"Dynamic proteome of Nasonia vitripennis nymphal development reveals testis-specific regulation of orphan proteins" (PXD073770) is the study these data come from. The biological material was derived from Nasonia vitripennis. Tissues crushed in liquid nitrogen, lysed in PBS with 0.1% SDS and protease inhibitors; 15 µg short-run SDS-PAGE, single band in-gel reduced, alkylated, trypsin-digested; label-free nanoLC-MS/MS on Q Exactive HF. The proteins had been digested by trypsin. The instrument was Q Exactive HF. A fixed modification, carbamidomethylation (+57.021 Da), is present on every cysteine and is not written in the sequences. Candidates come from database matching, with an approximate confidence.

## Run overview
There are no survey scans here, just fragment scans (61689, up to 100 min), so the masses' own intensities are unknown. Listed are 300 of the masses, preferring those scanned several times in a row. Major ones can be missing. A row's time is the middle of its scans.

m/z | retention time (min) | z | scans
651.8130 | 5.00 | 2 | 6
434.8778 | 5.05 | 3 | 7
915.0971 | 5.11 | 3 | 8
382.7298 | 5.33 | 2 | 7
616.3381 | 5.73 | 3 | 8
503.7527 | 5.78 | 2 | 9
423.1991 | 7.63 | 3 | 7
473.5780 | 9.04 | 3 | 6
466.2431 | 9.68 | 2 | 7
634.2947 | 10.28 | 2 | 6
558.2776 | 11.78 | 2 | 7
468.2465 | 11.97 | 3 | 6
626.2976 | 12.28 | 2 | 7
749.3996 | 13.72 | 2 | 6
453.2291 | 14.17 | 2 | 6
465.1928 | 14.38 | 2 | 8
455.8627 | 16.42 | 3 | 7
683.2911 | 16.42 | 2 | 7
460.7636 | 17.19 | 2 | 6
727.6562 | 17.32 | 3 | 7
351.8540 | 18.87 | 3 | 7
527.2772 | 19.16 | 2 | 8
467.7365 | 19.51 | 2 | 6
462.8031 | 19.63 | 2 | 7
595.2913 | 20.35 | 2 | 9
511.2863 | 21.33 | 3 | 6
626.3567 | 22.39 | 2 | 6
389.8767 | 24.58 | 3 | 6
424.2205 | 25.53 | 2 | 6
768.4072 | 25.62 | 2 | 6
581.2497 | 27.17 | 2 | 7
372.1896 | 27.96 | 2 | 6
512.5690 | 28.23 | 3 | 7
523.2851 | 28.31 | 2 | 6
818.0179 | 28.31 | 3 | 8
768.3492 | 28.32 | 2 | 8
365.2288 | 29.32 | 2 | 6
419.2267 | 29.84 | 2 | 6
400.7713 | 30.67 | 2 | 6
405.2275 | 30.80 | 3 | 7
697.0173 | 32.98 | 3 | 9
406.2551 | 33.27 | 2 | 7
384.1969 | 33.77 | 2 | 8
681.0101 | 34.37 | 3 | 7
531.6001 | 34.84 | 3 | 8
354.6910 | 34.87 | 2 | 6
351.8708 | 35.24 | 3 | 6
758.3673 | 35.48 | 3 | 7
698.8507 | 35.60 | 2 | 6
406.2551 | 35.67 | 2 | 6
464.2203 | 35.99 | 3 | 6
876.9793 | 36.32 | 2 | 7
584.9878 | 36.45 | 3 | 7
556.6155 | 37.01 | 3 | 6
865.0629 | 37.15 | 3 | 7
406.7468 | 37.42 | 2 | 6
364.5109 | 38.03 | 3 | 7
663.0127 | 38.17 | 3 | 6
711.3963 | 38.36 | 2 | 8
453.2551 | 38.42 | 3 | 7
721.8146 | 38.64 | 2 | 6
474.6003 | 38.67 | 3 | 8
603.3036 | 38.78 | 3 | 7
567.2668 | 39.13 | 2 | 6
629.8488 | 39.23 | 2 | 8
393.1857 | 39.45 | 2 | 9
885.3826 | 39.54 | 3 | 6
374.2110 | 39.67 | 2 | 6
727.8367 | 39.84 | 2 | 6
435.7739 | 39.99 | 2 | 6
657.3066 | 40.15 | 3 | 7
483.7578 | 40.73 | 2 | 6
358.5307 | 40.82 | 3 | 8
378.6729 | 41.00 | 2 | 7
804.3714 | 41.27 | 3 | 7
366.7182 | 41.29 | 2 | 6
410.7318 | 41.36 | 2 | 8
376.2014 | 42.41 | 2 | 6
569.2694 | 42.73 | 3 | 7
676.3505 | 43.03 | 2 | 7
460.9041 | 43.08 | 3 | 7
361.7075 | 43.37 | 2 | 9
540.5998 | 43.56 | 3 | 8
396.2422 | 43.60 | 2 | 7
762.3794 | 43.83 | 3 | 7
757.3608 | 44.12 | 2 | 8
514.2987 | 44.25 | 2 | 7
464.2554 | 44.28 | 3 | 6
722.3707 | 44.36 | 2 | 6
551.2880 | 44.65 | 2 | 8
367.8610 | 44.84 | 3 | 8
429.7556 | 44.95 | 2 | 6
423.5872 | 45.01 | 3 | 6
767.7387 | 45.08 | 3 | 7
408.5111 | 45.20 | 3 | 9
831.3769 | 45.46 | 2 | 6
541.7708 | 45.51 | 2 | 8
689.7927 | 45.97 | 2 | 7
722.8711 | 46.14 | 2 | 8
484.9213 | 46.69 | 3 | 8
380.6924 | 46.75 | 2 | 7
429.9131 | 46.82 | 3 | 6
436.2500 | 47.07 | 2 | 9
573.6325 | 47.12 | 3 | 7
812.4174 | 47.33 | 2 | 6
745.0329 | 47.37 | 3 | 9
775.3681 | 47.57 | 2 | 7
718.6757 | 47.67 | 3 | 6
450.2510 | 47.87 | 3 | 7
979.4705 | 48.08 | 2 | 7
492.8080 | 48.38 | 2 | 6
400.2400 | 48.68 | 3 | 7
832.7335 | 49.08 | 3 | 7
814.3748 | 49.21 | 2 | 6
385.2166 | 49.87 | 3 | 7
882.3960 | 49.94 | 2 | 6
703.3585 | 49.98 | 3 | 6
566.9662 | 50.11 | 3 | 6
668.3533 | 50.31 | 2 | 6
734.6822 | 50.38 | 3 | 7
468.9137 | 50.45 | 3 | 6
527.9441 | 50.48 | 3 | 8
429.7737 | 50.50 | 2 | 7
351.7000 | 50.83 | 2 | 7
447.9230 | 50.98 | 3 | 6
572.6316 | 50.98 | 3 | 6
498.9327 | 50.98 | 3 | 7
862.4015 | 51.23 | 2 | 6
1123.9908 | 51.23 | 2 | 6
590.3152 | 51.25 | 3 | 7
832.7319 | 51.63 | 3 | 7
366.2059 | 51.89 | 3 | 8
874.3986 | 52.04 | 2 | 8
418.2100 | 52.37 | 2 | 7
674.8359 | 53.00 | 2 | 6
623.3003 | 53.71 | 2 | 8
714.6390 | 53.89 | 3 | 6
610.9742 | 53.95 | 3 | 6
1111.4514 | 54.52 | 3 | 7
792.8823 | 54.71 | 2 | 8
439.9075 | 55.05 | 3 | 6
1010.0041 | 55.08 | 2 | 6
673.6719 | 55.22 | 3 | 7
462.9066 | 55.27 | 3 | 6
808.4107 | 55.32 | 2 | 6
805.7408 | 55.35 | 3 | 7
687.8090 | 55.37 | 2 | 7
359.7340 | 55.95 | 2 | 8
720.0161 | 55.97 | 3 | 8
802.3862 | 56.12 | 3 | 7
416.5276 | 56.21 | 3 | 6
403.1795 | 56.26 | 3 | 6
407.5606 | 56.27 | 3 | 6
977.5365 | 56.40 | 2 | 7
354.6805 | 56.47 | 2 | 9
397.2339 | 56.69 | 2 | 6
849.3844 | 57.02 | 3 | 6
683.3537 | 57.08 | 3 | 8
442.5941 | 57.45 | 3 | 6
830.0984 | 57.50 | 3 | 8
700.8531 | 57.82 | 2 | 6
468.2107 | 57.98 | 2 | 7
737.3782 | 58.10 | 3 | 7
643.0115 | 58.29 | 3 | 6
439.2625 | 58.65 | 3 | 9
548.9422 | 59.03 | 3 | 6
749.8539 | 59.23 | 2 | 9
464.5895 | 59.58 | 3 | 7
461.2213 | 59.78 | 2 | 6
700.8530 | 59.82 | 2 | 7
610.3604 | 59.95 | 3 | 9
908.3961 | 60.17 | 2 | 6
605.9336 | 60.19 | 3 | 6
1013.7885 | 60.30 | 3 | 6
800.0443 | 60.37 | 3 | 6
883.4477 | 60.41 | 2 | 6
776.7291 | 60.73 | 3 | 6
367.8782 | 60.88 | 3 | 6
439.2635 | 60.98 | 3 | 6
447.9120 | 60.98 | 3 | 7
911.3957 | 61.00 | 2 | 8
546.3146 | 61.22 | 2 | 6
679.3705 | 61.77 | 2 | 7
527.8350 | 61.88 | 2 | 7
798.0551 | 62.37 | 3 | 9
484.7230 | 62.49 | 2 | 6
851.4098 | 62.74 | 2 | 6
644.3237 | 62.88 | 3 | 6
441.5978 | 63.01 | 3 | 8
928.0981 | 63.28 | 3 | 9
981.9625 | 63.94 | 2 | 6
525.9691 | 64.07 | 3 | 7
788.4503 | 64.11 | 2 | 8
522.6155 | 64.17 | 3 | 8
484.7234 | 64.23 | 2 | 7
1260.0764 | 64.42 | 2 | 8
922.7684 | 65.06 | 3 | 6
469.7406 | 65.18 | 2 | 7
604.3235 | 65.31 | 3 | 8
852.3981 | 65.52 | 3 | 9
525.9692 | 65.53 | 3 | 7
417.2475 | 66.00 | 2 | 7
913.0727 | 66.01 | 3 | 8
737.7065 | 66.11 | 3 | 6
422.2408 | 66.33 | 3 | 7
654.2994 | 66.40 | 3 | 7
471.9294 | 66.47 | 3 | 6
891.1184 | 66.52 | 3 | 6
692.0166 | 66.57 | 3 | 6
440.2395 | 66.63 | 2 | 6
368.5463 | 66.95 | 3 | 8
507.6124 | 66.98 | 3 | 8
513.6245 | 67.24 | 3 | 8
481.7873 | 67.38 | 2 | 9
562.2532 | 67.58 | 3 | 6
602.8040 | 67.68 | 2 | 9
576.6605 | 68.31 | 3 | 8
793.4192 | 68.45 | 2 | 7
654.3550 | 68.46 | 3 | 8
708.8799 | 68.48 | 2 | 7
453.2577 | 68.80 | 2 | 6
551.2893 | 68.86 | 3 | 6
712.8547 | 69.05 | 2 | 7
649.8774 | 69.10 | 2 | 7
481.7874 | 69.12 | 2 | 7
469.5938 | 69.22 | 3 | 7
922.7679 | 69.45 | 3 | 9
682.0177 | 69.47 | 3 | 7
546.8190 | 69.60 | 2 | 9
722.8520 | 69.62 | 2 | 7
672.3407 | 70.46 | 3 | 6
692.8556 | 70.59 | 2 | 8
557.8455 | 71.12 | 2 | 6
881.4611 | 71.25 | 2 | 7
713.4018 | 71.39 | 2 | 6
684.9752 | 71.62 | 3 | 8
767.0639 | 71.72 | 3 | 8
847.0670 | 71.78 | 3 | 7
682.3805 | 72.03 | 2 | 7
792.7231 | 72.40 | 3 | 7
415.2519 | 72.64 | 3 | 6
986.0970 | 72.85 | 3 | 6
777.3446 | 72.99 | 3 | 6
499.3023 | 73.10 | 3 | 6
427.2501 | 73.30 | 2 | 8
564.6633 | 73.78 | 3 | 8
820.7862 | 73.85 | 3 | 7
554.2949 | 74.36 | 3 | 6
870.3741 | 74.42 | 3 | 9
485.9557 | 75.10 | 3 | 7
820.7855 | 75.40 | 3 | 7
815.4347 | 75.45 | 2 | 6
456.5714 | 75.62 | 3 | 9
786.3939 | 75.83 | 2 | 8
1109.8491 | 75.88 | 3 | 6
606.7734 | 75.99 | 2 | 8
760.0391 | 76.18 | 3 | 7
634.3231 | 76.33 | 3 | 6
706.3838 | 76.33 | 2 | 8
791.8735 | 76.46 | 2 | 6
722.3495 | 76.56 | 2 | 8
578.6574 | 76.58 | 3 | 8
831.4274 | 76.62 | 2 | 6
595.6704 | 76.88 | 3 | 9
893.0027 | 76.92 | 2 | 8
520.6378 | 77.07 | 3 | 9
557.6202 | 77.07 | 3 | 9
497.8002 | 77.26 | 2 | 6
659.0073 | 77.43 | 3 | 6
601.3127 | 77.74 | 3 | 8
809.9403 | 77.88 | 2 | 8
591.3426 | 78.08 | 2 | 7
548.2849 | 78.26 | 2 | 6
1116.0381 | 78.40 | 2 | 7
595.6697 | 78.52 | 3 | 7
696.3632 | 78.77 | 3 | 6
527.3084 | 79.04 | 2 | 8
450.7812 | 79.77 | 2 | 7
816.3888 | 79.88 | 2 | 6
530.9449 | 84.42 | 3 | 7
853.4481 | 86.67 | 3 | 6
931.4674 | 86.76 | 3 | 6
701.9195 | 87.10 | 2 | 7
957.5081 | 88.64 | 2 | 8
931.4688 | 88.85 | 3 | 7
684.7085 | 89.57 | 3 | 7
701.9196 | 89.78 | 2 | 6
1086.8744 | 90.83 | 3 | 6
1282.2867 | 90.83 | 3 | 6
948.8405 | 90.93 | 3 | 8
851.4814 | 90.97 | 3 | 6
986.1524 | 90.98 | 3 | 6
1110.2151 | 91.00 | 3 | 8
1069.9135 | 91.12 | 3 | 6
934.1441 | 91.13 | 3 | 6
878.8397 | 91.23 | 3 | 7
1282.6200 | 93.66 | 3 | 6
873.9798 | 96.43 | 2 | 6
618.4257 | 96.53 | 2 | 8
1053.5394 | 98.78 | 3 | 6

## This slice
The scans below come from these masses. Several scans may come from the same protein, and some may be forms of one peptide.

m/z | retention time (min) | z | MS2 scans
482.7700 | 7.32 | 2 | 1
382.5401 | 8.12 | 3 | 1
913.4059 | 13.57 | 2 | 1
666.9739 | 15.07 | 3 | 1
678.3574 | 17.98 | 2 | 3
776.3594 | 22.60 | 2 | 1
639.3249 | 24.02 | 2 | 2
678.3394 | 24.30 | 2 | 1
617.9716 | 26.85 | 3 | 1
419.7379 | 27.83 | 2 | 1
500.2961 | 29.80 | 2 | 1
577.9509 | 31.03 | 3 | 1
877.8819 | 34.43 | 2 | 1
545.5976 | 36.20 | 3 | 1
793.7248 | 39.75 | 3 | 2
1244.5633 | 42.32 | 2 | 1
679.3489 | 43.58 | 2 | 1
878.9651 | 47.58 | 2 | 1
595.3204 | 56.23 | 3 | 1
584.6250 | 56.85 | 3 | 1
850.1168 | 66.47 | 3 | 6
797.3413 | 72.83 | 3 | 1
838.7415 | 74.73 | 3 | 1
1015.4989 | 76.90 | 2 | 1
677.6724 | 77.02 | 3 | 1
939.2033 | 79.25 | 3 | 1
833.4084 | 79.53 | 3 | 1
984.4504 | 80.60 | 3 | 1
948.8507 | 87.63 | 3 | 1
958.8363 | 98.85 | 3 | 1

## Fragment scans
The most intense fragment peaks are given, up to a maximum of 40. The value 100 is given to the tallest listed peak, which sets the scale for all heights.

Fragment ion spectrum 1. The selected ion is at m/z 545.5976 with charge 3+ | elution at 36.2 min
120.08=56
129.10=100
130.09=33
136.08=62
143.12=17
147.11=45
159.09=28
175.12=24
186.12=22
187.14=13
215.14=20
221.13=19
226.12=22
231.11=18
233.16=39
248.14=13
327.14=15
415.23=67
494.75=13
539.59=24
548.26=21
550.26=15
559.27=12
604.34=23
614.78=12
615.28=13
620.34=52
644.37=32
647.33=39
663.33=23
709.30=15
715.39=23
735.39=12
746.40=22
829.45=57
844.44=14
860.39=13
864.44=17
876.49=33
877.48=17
Peptide: QFLEESSGHPQTFK (prob. 90%)
Fragment assignments: 120.08 immonium F, 129.10 y1-H2O, 130.09 y1-NH3, 147.11 y1, 248.14 a2, 494.75 y9²⁺, 539.59 p-H2O³⁺, 550.26 y10-H2O²⁺, 559.27 y10²⁺, 614.78 y11-H2O²⁺, 615.28 y11-NH3²⁺, 620.34 y5, 860.39 b8-H2O

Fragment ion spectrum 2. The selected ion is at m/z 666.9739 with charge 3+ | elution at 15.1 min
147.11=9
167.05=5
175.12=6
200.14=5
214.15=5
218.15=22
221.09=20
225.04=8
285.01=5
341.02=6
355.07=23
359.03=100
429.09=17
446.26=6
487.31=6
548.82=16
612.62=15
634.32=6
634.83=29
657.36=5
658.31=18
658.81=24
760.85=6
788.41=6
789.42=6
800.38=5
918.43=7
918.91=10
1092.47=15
Peptide: YGEEKSDNCKNEVVEAK (prob. 90%)
Fragment assignments: 147.11 y1, 200.14 y2-H2O, 218.15 y2, 221.09 b2, 446.26 y4, 612.62 y16³⁺, 760.85 y13²⁺, 788.41 y7, 918.43 y16²⁺

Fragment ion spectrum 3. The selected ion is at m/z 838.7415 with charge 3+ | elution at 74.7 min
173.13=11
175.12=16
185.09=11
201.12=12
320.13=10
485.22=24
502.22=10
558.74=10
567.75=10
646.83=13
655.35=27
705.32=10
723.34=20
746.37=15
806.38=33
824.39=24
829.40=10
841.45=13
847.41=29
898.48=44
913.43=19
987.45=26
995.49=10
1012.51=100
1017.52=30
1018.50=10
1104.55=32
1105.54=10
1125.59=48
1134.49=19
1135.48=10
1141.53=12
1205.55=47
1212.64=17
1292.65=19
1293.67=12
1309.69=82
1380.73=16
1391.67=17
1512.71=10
Peptide: HQDQTLTYM(+15.99)APSINGGYFSIVR (prob. 99%)
Fragment assignments: 173.13 internal SI-CO, 175.12 y1, 185.09 internal PS, 201.12 internal SI, 485.22 b8-H2O²⁺, 558.74 b9-H2O²⁺, 567.75 b9²⁺, 646.83 y12-NH3²⁺, 655.35 y12²⁺, 705.32 b6-H2O, 723.34 b6, 806.38 b7-H2O, 824.39 b7, 841.45 y7, 898.48 y8, 987.45 b8, 995.49 y9-NH3, 1012.51 y9, 1125.59 y10, 1134.49 b9, 1141.53 b10-CH4SO, 1212.64 y11, 1292.65 y12-NH3, 1309.69 y12, 1380.73 y13

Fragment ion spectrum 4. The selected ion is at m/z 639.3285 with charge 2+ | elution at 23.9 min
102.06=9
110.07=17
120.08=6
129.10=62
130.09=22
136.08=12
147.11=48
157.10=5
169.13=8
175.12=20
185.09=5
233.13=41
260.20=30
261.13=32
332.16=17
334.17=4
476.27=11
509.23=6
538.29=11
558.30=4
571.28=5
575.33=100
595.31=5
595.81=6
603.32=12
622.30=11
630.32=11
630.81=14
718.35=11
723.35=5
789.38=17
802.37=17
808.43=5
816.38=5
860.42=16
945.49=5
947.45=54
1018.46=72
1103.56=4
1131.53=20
Peptide: SPFHDRYNLK picked at isotope +1 (prob. 99%)
Fragment assignments: 110.07 immonium H, 120.08 immonium F, 129.10 y1-H2O, 130.09 y1-NH3, 136.08 immonium Y, 147.11 y1, 157.10 a2, 185.09 b2, 260.20 y2, 332.16 b3, 509.23 b8²⁺, 595.31 y9²⁺, 630.32 p-NH3²⁺, 808.43 y6, 816.38 internal PFHDRY, 945.49 y7

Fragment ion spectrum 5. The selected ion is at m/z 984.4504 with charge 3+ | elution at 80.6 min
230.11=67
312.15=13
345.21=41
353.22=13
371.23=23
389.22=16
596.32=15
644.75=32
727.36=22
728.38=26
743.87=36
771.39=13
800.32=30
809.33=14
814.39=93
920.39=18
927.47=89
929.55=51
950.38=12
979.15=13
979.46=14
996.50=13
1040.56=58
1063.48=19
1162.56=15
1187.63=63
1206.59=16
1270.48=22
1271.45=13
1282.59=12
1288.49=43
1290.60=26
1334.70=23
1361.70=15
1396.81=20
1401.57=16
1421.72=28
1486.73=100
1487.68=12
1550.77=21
Peptide: EAGGANDKGDEDEIESFFLLSMNHPTK (prob. 90%)
Fragment assignments: 230.11 a3, 345.21 y3, 596.32 y5, 644.75 b13²⁺, 727.36 y6, 800.32 b16-H2O²⁺, 809.33 b16²⁺, 814.39 y7, 927.47 y8, 1040.56 y9, 1187.63 y10, 1270.48 b13-H2O, 1271.45 b13-NH3, 1288.49 b13, 1334.70 y11, 1401.57 b14, 1421.72 y12, 1550.77 y13

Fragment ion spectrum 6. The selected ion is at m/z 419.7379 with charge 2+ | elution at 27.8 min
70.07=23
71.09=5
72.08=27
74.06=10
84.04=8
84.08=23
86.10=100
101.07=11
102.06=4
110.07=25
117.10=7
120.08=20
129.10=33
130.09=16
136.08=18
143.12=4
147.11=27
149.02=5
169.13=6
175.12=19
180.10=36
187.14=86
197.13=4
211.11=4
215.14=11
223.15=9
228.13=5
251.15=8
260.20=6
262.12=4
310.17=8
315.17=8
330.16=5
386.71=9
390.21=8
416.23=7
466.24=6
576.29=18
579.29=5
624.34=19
Peptide: TISVQYK (prob. 95%)
Fragment assignments: 72.08 immonium V, 74.06 a1, 84.04 immonium Q-NH3, 84.08 immonium K-NH3, 86.10 immonium L/I, 101.07 immonium Q, 129.10 y1-H2O, 130.09 y1-NH3, 136.08 immonium Y, 147.11 y1, 187.14 a2, 197.13 b2-H2O, 215.14 b2, 228.13 internal VQ, 310.17 y2, 315.17 internal SVQ, 624.34 y5

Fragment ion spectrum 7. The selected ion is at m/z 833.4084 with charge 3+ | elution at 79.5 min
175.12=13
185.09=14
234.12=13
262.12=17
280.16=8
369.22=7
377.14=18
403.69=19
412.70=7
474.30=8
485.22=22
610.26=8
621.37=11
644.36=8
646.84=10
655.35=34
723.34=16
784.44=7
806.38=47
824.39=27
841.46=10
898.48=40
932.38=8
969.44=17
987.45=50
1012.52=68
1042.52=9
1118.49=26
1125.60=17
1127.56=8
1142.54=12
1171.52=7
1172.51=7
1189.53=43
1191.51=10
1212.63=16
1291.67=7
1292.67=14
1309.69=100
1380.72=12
Against scan 3, this peptide measures about 16.00 Da lighter. Recurring here: that scan's y7, y8, y9, y10, y11, y12, y12²⁺ and y13. Shifted by that mass: scan 3's b9 to 1118.49.
Peptide: HQDQTLTYMAPSINGGYFSIVR (prob. 99%)
Fragment assignments: 175.12 y1, 185.09 internal PS, 403.69 b7-H2O²⁺, 412.70 b7²⁺, 474.30 y4, 485.22 b8-H2O²⁺, 610.26 b5, 621.37 y5, 646.84 y12-NH3²⁺, 655.35 y12²⁺, 723.34 b6, 784.44 y6, 806.38 b7-H2O, 824.39 b7, 841.46 y7, 898.48 y8, 969.44 b8-H2O, 987.45 b8, 1012.52 y9, 1118.49 b9, 1125.60 y10, 1171.52 b10-H2O, 1172.51 b10-NH3, 1189.53 b10, 1212.63 y11, 1291.67 y12-H2O, 1292.67 y12-NH3, 1309.69 y12, 1380.72 y13

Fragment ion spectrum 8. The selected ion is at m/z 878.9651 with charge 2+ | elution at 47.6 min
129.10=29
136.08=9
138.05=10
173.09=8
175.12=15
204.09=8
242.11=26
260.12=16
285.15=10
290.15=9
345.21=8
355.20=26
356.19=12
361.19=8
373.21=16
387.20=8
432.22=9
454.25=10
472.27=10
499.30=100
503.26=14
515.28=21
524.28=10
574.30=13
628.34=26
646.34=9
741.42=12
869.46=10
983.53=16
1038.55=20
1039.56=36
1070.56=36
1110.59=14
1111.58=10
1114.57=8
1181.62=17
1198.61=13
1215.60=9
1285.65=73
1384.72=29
Peptide: TASIVSQSNQLEPGAVR (prob. 99%)
Fragment assignments: 173.09 b2, 175.12 y1, 242.11 b3-H2O, 260.12 b3, 345.21 a4, 355.20 b4-H2O, 356.19 internal NQL, 373.21 b4, 472.27 b5, 499.30 y5, 628.34 y6, 741.42 y7, 983.53 y9, 1070.56 y10, 1111.58 b11-H2O, 1198.61 y11, 1285.65 y12, 1384.72 y13
Another precursor seems to contribute: FAAAAAAAAPAAAAAAPAAEK (2+), giving 290.15 b3, 361.19 b4, 432.22 b5, 503.26 b6, 515.28 y5, 574.30 b7, 1038.55 y12

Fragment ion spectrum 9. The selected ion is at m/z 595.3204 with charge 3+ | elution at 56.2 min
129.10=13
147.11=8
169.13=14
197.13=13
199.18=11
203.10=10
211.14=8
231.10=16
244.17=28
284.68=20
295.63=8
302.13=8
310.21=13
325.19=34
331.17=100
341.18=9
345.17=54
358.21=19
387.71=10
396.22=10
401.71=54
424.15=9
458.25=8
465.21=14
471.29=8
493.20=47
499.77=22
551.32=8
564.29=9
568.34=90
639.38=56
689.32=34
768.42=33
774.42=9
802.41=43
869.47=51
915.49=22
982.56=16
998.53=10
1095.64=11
Peptide: EQFQKLLEEANLHGK (prob. 35%)
Fragment assignments: 129.10 y1-H2O, 147.11 y1, 331.17 b5²⁺, 387.71 b6²⁺, 499.77 b8-H2O²⁺, 564.29 b9-H2O²⁺, 774.42 b6, 869.47 b7-H2O, 998.53 b8-H2O

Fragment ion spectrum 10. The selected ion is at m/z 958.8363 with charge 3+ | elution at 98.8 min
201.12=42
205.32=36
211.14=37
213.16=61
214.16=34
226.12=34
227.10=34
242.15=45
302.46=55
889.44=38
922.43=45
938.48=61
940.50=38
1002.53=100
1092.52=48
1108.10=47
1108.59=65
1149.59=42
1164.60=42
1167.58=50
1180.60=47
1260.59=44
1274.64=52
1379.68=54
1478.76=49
Peptide: unassigned

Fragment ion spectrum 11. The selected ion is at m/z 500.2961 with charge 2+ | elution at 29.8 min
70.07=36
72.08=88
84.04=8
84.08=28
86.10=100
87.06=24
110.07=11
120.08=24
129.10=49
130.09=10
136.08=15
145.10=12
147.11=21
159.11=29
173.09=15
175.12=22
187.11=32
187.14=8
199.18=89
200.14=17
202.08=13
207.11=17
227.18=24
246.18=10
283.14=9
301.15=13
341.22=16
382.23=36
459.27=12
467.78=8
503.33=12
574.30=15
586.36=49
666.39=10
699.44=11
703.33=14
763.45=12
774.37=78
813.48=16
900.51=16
Peptide: VSNISPGVVK (prob. 99%)
Fragment assignments: 70.07 immonium P, 72.08 immonium V, 84.08 immonium K-NH3, 86.10 immonium L/I, 87.06 immonium N, 129.10 y1-H2O, 130.09 y1-NH3, 147.11 y1, 159.11 a2, 187.11 b2, 202.08 internal SN, 246.18 y2, 283.14 b3-H2O, 301.15 b3, 341.22 y7-H2O²⁺, 586.36 y6, 699.44 y7, 813.48 y8, 900.51 y9
Another precursor seems to contribute: LIAEDVQGR (2+), giving 175.12 y1, 227.18 b2, 459.27 y4, 574.30 y5, 703.33 y6, 774.37 y7

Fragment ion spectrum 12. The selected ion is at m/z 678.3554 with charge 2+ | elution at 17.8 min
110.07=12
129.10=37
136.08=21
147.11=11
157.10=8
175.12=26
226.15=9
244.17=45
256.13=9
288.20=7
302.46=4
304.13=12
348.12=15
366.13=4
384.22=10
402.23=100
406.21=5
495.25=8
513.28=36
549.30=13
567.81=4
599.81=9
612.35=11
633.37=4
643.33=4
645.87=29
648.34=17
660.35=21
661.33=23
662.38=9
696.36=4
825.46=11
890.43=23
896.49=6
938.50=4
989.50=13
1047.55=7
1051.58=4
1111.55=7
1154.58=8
Peptide: no peptide assigned

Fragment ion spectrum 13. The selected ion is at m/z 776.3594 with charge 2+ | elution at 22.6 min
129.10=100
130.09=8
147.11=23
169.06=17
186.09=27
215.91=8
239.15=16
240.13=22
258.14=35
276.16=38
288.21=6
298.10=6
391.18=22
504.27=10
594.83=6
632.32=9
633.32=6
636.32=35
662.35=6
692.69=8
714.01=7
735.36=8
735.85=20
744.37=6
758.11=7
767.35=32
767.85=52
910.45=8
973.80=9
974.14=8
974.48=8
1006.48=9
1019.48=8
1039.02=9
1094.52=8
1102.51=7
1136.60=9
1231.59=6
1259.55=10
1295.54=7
Peptide: QKEM(+15.99)NCLQLDEK (prob. 99%)
Fragment assignments: 129.10 y1-H2O, 130.09 y1-NH3, 147.11 y1, 239.15 b2-H2O, 240.13 b2-NH3, 258.14 y2-H2O, 276.16 y2, 391.18 y3, 504.27 y4, 632.32 y5, 767.35 p-H2O²⁺, 767.85 p-NH3²⁺, 1019.48 y8, 1102.51 y9-CH4SO, 1259.55 b10-NH3, 1295.54 y10

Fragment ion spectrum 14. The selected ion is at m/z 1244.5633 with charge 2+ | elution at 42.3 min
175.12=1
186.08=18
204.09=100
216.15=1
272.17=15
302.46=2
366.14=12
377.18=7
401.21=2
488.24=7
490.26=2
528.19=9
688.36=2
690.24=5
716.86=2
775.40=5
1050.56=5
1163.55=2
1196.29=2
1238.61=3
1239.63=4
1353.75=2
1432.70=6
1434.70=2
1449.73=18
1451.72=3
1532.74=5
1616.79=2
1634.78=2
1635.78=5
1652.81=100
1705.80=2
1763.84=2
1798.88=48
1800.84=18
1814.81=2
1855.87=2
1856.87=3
Peptide: VYNIAN(+1038.38)SSISEPR (prob. 90%)
Fragment assignments: 175.12 y1, 186.08 HexNAc-H2O oxonium, 204.09 HexNAc oxonium, 272.17 y2, 366.14 HexHexNAc oxonium, 377.18 b3, 401.21 y3, 488.24 y4, 490.26 b4, 528.19 Hex2HexNAc oxonium, 688.36 y6, 775.40 y7, 1449.73 Y0, 1652.81 Y1, 1798.88 Y1+Fuc, 1855.87 Y2, 1856.87 Y2+i

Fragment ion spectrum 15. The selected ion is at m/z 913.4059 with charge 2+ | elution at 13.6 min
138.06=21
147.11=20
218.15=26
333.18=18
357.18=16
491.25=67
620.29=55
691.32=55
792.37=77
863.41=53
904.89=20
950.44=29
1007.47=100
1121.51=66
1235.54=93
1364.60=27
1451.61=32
Peptide: VSSTSENNGSATAESADAK (prob. 99%)
Fragment assignments: 147.11 y1, 218.15 y2, 333.18 y3, 357.18 b4-H2O, 491.25 y5, 620.29 y6, 691.32 y7, 792.37 y8, 863.41 y9, 904.89 p-NH3²⁺, 950.44 y10, 1007.47 y11, 1121.51 y12, 1235.54 y13, 1364.60 y14, 1451.61 y15

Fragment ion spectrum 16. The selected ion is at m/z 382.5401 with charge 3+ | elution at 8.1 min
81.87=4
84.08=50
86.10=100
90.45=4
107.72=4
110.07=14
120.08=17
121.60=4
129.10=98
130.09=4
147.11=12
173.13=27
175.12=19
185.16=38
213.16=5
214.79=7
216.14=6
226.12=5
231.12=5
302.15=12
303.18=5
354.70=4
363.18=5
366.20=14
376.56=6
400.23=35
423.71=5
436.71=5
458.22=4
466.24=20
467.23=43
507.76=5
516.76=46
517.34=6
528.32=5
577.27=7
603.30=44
Peptide: IVSDKHYQR (prob. 99%)
Fragment assignments: 84.08 immonium K-NH3, 86.10 immonium L/I, 110.07 immonium H, 175.12 y1, 185.16 a2, 213.16 b2, 302.15 y4²⁺, 303.18 y2, 366.20 y5²⁺, 423.71 y6²⁺, 458.22 y7-H2O²⁺, 466.24 y3, 467.23 y7²⁺, 507.76 y8-H2O²⁺, 516.76 y8²⁺, 603.30 y4

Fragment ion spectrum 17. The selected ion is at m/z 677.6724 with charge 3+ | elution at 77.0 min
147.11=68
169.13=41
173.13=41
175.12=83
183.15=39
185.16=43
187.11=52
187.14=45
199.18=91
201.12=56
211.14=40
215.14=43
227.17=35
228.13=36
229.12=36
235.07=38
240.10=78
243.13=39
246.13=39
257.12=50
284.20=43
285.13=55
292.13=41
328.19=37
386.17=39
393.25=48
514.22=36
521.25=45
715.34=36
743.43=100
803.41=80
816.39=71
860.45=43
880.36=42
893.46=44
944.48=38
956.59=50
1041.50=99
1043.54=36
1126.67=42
Peptide: AGYVIENLEPQTTYEFR picked at isotope +1 (prob. 90%)
Fragment assignments: 175.12 y1, 292.13 b3, 521.25 y8²⁺, 715.34 y5, 816.39 y6, 860.45 b8, 1041.50 y8

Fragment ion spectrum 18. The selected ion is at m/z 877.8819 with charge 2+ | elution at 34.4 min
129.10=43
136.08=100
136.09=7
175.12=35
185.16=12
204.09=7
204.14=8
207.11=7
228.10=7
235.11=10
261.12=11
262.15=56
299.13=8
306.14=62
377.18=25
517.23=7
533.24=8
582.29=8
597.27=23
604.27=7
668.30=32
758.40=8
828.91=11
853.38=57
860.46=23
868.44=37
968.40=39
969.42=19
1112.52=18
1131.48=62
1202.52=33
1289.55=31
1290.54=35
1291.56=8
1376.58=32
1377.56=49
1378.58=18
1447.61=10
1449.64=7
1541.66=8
Peptide: AAYASSAYDGQAGYDSR picked at isotope +2 (prob. 99%)
Fragment assignments: 136.08 immonium Y, 175.12 y1, 207.11 internal AY-CO, 235.11 internal AY, 262.15 y2, 306.14 b3, 377.18 b4, 533.24 b6-H2O, 597.27 y5, 604.27 b7-H2O, 668.30 y6, 853.38 y8, 968.40 y9, 1131.48 y10, 1202.52 y11, 1289.55 y12, 1376.58 b14, 1447.61 y14

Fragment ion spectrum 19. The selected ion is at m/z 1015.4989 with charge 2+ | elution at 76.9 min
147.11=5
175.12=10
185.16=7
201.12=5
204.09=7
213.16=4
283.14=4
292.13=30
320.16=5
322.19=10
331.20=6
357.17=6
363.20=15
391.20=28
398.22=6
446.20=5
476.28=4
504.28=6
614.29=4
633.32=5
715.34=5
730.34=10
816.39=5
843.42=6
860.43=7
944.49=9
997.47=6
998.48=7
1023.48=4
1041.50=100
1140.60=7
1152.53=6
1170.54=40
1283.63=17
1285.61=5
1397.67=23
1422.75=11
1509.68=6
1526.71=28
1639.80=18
Peptide: AGYVIENLEPQTTYEFR (prob. 99%)
Fragment assignments: 175.12 y1, 185.16 internal VI-CO, 213.16 internal VI, 292.13 b3, 320.16 internal GYV, 322.19 y2, 357.17 internal IEN, 363.20 a4, 391.20 b4, 476.28 a5, 504.28 b5, 614.29 y4, 633.32 b6, 715.34 y5, 730.34 b7-NH3, 816.39 y6, 843.42 b8-NH3, 1023.48 y8-H2O, 1041.50 y8, 1152.53 y9-H2O, 1170.54 y9, 1283.63 y10, 1397.67 y11, 1509.68 y12-NH3, 1526.71 y12, 1639.80 y13

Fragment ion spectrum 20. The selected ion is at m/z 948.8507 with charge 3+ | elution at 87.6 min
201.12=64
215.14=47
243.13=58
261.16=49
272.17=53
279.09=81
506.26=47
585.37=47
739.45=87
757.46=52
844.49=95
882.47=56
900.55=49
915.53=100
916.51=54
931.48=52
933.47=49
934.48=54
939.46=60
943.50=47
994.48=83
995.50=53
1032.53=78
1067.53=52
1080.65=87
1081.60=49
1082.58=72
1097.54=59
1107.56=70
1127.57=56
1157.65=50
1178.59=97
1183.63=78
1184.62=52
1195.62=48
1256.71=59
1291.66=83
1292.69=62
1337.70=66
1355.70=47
Peptide: AIEVSHWGNIAIEETIDLLHTGALLK picked at isotope +1 (prob. 60%)
Fragment assignments: 585.37 y6-NH3, 739.45 y7, 882.47 b16²⁺, 994.48 b9, 1080.65 y10, 1107.56 b10, 1178.59 b11, 1256.71 y23-H2O²⁺, 1291.66 b12, 1292.69 b24²⁺

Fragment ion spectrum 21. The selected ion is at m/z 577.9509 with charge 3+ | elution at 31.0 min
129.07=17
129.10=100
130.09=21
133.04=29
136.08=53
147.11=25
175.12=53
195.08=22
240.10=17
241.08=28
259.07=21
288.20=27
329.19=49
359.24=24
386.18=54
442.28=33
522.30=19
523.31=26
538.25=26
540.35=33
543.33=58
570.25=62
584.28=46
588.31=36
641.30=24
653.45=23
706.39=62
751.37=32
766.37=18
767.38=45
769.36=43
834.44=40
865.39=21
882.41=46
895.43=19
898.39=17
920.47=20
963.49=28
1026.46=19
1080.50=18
Peptide: RNDPTGQEQYTLGPR (prob. 99%)
Fragment assignments: 136.08 immonium Y, 175.12 y1, 329.19 y3, 386.18 b3, 442.28 y4, 543.33 y5, 584.28 b5, 641.30 b6, 706.39 y6, 769.36 b7, 834.44 y7, 898.39 b8, 963.49 y8, 1026.46 b9

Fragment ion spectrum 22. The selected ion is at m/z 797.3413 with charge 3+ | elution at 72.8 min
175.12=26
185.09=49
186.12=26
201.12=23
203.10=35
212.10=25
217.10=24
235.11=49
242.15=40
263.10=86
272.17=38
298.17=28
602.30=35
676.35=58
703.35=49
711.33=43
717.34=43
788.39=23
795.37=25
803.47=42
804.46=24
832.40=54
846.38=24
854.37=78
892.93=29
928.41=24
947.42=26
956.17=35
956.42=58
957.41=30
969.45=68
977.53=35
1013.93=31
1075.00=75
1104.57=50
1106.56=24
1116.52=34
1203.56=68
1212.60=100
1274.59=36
Peptide: FDTDGFNGDFASFHETGCIPR (prob. 99%)
Fragment assignments: 175.12 y1, 235.11 a2, 263.10 b2, 272.17 y2, 703.35 y6, 711.33 y12²⁺, 832.40 y7, 854.37 y15²⁺, 947.42 y17-H2O²⁺, 956.42 y17²⁺, 969.45 y8, 1013.93 y18²⁺, 1116.52 y9, 1203.56 y10, 1274.59 y11

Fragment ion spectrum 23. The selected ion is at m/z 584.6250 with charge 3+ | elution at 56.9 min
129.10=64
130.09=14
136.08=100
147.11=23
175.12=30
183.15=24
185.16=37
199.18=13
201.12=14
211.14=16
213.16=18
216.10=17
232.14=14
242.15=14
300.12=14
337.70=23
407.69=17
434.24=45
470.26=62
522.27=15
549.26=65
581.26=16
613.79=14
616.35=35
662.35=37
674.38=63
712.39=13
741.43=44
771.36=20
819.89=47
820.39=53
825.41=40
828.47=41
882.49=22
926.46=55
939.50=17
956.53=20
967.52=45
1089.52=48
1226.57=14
Peptide: LPDSLHYTYLDTTGR (prob. 99%)
Fragment assignments: 136.08 immonium Y, 175.12 y1, 183.15 a2, 201.12 internal SL, 211.14 b2, 232.14 y2, 300.12 internal PDS, 434.24 y4, 549.26 y5, 613.79 y10²⁺, 662.35 y6, 771.36 y13²⁺, 819.89 y14²⁺, 820.39 y14²⁺+i, 825.41 y7, 926.46 y8, 1089.52 y9, 1226.57 y10

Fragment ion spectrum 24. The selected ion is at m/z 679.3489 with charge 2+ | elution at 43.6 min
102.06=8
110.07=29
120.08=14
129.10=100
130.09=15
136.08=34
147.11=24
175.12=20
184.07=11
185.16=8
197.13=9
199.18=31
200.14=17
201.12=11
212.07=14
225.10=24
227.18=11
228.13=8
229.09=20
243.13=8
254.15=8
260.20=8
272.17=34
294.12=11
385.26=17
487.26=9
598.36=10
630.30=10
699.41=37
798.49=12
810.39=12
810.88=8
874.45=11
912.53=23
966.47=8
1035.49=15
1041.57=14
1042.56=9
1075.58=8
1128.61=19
Peptide: NNSENVTNVLPR picked at isotope +1 (prob. 99%)
Fragment assignments: 102.06 immonium E, 175.12 y1, 212.07 b2-NH3, 229.09 b2, 272.17 y2, 385.26 y3, 598.36 y5, 699.41 y6, 798.49 y7, 912.53 y8, 1041.57 y9, 1128.61 y10

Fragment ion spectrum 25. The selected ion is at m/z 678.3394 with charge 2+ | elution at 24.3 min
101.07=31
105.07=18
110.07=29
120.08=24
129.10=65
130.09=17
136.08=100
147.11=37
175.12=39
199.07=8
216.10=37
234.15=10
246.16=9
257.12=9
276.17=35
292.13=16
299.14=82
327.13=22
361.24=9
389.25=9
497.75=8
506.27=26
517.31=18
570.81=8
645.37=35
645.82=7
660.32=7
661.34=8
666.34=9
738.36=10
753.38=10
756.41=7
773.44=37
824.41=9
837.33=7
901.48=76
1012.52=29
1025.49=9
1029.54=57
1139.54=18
Peptide: YYQQQQQLTR (prob. 99%)
Fragment assignments: 101.07 immonium Q, 136.08 immonium Y, 175.12 y1, 257.12 internal QQ, 276.17 y2, 292.13 internal YQ, 299.14 a2, 327.13 b2, 389.25 y3, 506.27 y8-H2O²⁺, 517.31 y4, 645.37 y5, 756.41 y6-NH3, 773.44 y6, 901.48 y7, 1012.52 y8-NH3, 1029.54 y8
Another precursor seems to contribute: SQNSNASFGEVSK (2+), giving 147.11 y1, 216.10 b2, 234.15 y2, 666.34 y6, 753.38 y7, 824.41 y8, 1025.49 y10, 1139.54 y11

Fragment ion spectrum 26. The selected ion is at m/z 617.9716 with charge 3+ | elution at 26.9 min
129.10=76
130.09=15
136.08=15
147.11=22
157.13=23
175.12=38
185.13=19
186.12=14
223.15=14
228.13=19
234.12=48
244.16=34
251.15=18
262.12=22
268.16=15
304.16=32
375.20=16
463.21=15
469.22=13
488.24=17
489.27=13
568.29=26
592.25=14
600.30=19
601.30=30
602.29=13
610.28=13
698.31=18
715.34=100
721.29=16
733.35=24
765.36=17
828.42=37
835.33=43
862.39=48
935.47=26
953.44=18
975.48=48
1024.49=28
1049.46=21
Peptide: VPHAYPSSNAINNDQPK (prob. 90%)
Fragment assignments: 129.10 y1-H2O, 130.09 y1-NH3, 136.08 immonium Y, 147.11 y1, 244.16 y2, 469.22 internal PHAY, 568.29 b5, 601.30 y5, 698.31 y6-NH3, 715.34 y6, 828.42 y7, 953.44 b9, 1024.49 b10

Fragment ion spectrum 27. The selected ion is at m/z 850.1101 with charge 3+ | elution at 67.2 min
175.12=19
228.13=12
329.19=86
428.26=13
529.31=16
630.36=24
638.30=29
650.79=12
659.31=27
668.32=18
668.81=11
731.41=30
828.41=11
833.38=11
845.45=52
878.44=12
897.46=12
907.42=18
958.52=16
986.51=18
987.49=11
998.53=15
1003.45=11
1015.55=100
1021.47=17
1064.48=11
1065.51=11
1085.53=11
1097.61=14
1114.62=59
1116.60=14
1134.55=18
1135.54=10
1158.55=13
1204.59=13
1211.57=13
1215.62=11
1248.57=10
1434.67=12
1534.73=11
Peptide: ENGAEGHIVNINSVVGLNTTTVPGR (prob. 99%)
Fragment assignments: 175.12 y1, 329.19 y3, 428.26 y4, 529.31 y5, 630.36 y6, 659.31 b13-H2O²⁺, 668.32 b13²⁺, 731.41 y7, 845.45 y8, 907.42 b9, 958.52 y9, 998.53 y10-NH3, 1003.45 b10-H2O, 1015.55 y10, 1021.47 b10, 1097.61 y11-NH3, 1114.62 y11, 1134.55 b11

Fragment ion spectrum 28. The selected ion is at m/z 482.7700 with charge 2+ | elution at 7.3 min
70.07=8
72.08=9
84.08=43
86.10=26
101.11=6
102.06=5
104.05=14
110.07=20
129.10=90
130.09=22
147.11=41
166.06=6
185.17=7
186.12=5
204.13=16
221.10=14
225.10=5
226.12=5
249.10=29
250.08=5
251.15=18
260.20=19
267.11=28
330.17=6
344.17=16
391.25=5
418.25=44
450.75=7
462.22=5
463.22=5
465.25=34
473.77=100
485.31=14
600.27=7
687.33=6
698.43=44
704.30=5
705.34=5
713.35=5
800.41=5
Peptide: EHGRPQLK (prob. 99%)
Fragment assignments: 70.07 immonium P, 84.08 immonium K-NH3, 86.10 immonium L/I, 101.11 immonium K, 102.06 a1, 110.07 immonium H, 129.10 y1-H2O, 130.09 y1-NH3, 147.11 y1, 226.12 internal PQ, 249.10 b2-H2O, 260.20 y2, 267.11 b2, 344.17 b6-H2O²⁺, 418.25 y7²⁺, 462.22 b4-H2O, 473.77 p-H2O²⁺, 485.31 y4, 687.33 b6-H2O, 698.43 y6, 705.34 b6, 800.41 b7-H2O

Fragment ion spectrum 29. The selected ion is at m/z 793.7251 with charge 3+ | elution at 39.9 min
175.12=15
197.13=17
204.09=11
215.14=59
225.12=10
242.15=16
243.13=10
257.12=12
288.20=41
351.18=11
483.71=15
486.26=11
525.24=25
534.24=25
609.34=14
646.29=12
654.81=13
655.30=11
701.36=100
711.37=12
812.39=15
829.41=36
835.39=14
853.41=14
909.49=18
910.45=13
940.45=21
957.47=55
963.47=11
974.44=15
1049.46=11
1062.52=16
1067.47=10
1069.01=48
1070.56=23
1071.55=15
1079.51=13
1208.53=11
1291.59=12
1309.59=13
Peptide: EIPGRGNEPEETIQQPNSDIR (prob. 99%)
Fragment assignments: 175.12 y1, 215.14 a2, 225.12 b2-H2O, 242.15 internal IQ, 243.13 b2, 257.12 internal QQ, 288.20 y2, 351.18 y6²⁺, 646.29 b12-H2O²⁺, 655.30 b12²⁺, 701.36 y6, 812.39 y7-NH3, 829.41 y7, 835.39 b8-H2O, 853.41 b8, 940.45 y8-NH3, 957.47 y8, 1069.01 y19²⁺, 1070.56 y9, 1079.51 b10, 1208.53 b11, 1291.59 b12-H2O, 1309.59 b12

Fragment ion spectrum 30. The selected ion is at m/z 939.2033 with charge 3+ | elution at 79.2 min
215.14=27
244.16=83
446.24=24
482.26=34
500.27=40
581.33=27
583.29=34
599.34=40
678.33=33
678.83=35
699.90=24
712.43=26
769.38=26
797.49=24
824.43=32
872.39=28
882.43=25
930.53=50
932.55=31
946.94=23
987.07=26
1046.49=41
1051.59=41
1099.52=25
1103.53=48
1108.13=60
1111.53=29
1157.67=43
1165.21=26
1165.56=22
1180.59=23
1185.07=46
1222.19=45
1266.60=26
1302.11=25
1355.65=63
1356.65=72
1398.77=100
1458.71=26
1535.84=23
Peptide: none found

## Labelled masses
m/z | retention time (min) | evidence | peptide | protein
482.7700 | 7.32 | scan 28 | EHGRPQLK | Dolichyl-diphosphooligosaccharide--protein glycosyltransferase subunit 1 (A0A7M7J4Z7)
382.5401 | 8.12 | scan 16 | IVSDKHYQR | Aldehyde dehydrogenase domain-containing protein (A0A7M7QFQ1)
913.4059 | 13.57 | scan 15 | VSSTSENNGSATAESADAK | Transcription elongation regulator 1 (A0A7M7Q6G6)
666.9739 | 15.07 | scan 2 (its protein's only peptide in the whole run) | YGEEKSDNCKNEVVEAK | Uncharacterized protein (A0A7M7IXL6) (rests on one peptide)
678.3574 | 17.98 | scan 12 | unknown | -
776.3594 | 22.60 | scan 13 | QKEM(+15.99)NCLQLDEK | Uncharacterized protein (A0A7M7G992)
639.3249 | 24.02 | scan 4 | SPFHDRYNLK picked at isotope +1 | Fasciclin-2 (A0A7M7TBK5)
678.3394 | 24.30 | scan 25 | YYQQQQQLTR | Sec16 Sec23-binding domain-containing protein (A0A7M7Q1P8)
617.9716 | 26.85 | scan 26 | VPHAYPSSNAINNDQPK | Sec16 Sec23-binding domain-containing protein (A0A7M7Q1P8)
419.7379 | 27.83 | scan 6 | TISVQYK | Fasciclin-2 (A0A7M7TBK5)
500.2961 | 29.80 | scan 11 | VSNISPGVVK | Farnesol dehydrogenase-like (A0A7M7G275)
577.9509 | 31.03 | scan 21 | RNDPTGQEQYTLGPR | Sec16 Sec23-binding domain-containing protein (A0A7M7Q1P8)
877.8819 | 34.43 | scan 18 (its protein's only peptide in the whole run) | AAYASSAYDGQAGYDSR picked at isotope +2 | RRM domain-containing protein (A0A7M7HAX2) (rests on one peptide)
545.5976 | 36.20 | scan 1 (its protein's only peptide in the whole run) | QFLEESSGHPQTFK | Peroxisome receptor 1 (A0A7M7GGU4) (rests on one peptide)
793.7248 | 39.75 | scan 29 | EIPGRGNEPEETIQQPNSDIR | Sec16 Sec23-binding domain-containing protein (A0A7M7Q1P8)
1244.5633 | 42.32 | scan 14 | VYNIAN(+1038.38)SSISEPR | Uncharacterized protein (A0A7M7G992)
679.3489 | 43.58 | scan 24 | NNSENVTNVLPR picked at isotope +1 | Sec16 Sec23-binding domain-containing protein (A0A7M7Q1P8)
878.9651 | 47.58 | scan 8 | TASIVSQSNQLEPGAVR | Sec16 Sec23-binding domain-containing protein (A0A7M7Q1P8)
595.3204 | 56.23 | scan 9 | EQFQKLLEEANLHGK (only a guess) | Transcription elongation regulator 1 (A0A7M7Q6G6), if the peptide is right
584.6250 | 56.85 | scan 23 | LPDSLHYTYLDTTGR | Dolichyl-diphosphooligosaccharide--protein glycosyltransferase subunit 1 (A0A7M7J4Z7)
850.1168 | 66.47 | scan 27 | ENGAEGHIVNINSVVGLNTTTVPGR | Farnesol dehydrogenase-like (A0A7M7G275)
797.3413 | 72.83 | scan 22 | FDTDGFNGDFASFHETGCIPR | Uncharacterized protein (A0A7M7G992)
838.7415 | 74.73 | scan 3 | HQDQTLTYM(+15.99)APSINGGYFSIVR | Uncharacterized protein (A0A7M7G992)
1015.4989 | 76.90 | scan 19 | AGYVIENLEPQTTYEFR | Fasciclin-2 (A0A7M7TBK5)
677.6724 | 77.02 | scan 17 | AGYVIENLEPQTTYEFR picked at isotope +1 | Fasciclin-2 (A0A7M7TBK5)
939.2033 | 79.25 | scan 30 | unknown | -
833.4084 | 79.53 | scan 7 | HQDQTLTYMAPSINGGYFSIVR | Uncharacterized protein (A0A7M7G992)
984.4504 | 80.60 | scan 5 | EAGGANDKGDEDEIESFFLLSMNHPTK | Uncharacterized protein (A0A7M7G992)
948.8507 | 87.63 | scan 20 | AIEVSHWGNIAIEETIDLLHTGALLK picked at isotope +1 (uncertain) | Dolichyl-diphosphooligosaccharide--protein glycosyltransferase subunit 1 (A0A7M7J4Z7), if the peptide is right
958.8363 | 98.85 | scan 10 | unknown | -

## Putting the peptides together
- Scans 3, 5, 7, 13, 14 and 22: 5 peptides of Uncharacterized protein (100120779, A0A7M7G992). These scans cover residues 49-75, 204-216, 224-245, 295-306 and 357-377 of its 416 residues.
- Scans 4, 6, 17 and 19: 3 peptides of Fasciclin-2 (A0A7M7TBK5). These scans cover residues 594-600, 620-636 and 680-689 of its 927 residues.
- Scans 8, 21, 24, 25, 26 and 29: 6 peptides of Sec16 Sec23-binding domain-containing protein (A0A7M7Q1P8). These scans cover residues 356-372, 403-414, 847-861, 949-986 and 1340-1349 of its 2395 residues.
- Scans 11 and 27: 2 peptides of Farnesol dehydrogenase-like (100117099, A0A7M7G275). These scans cover residues 130-154 and 184-193 of its 247 residues.
- Scans 23 and 28: 2 peptides of Dolichyl-diphosphooligosaccharide--protein glycosyltransferase subunit 1 (100116460, A0A7M7J4Z7). These scans cover residues 82-89 and 387-401 of its 604 residues. Scan 20 may belong here too.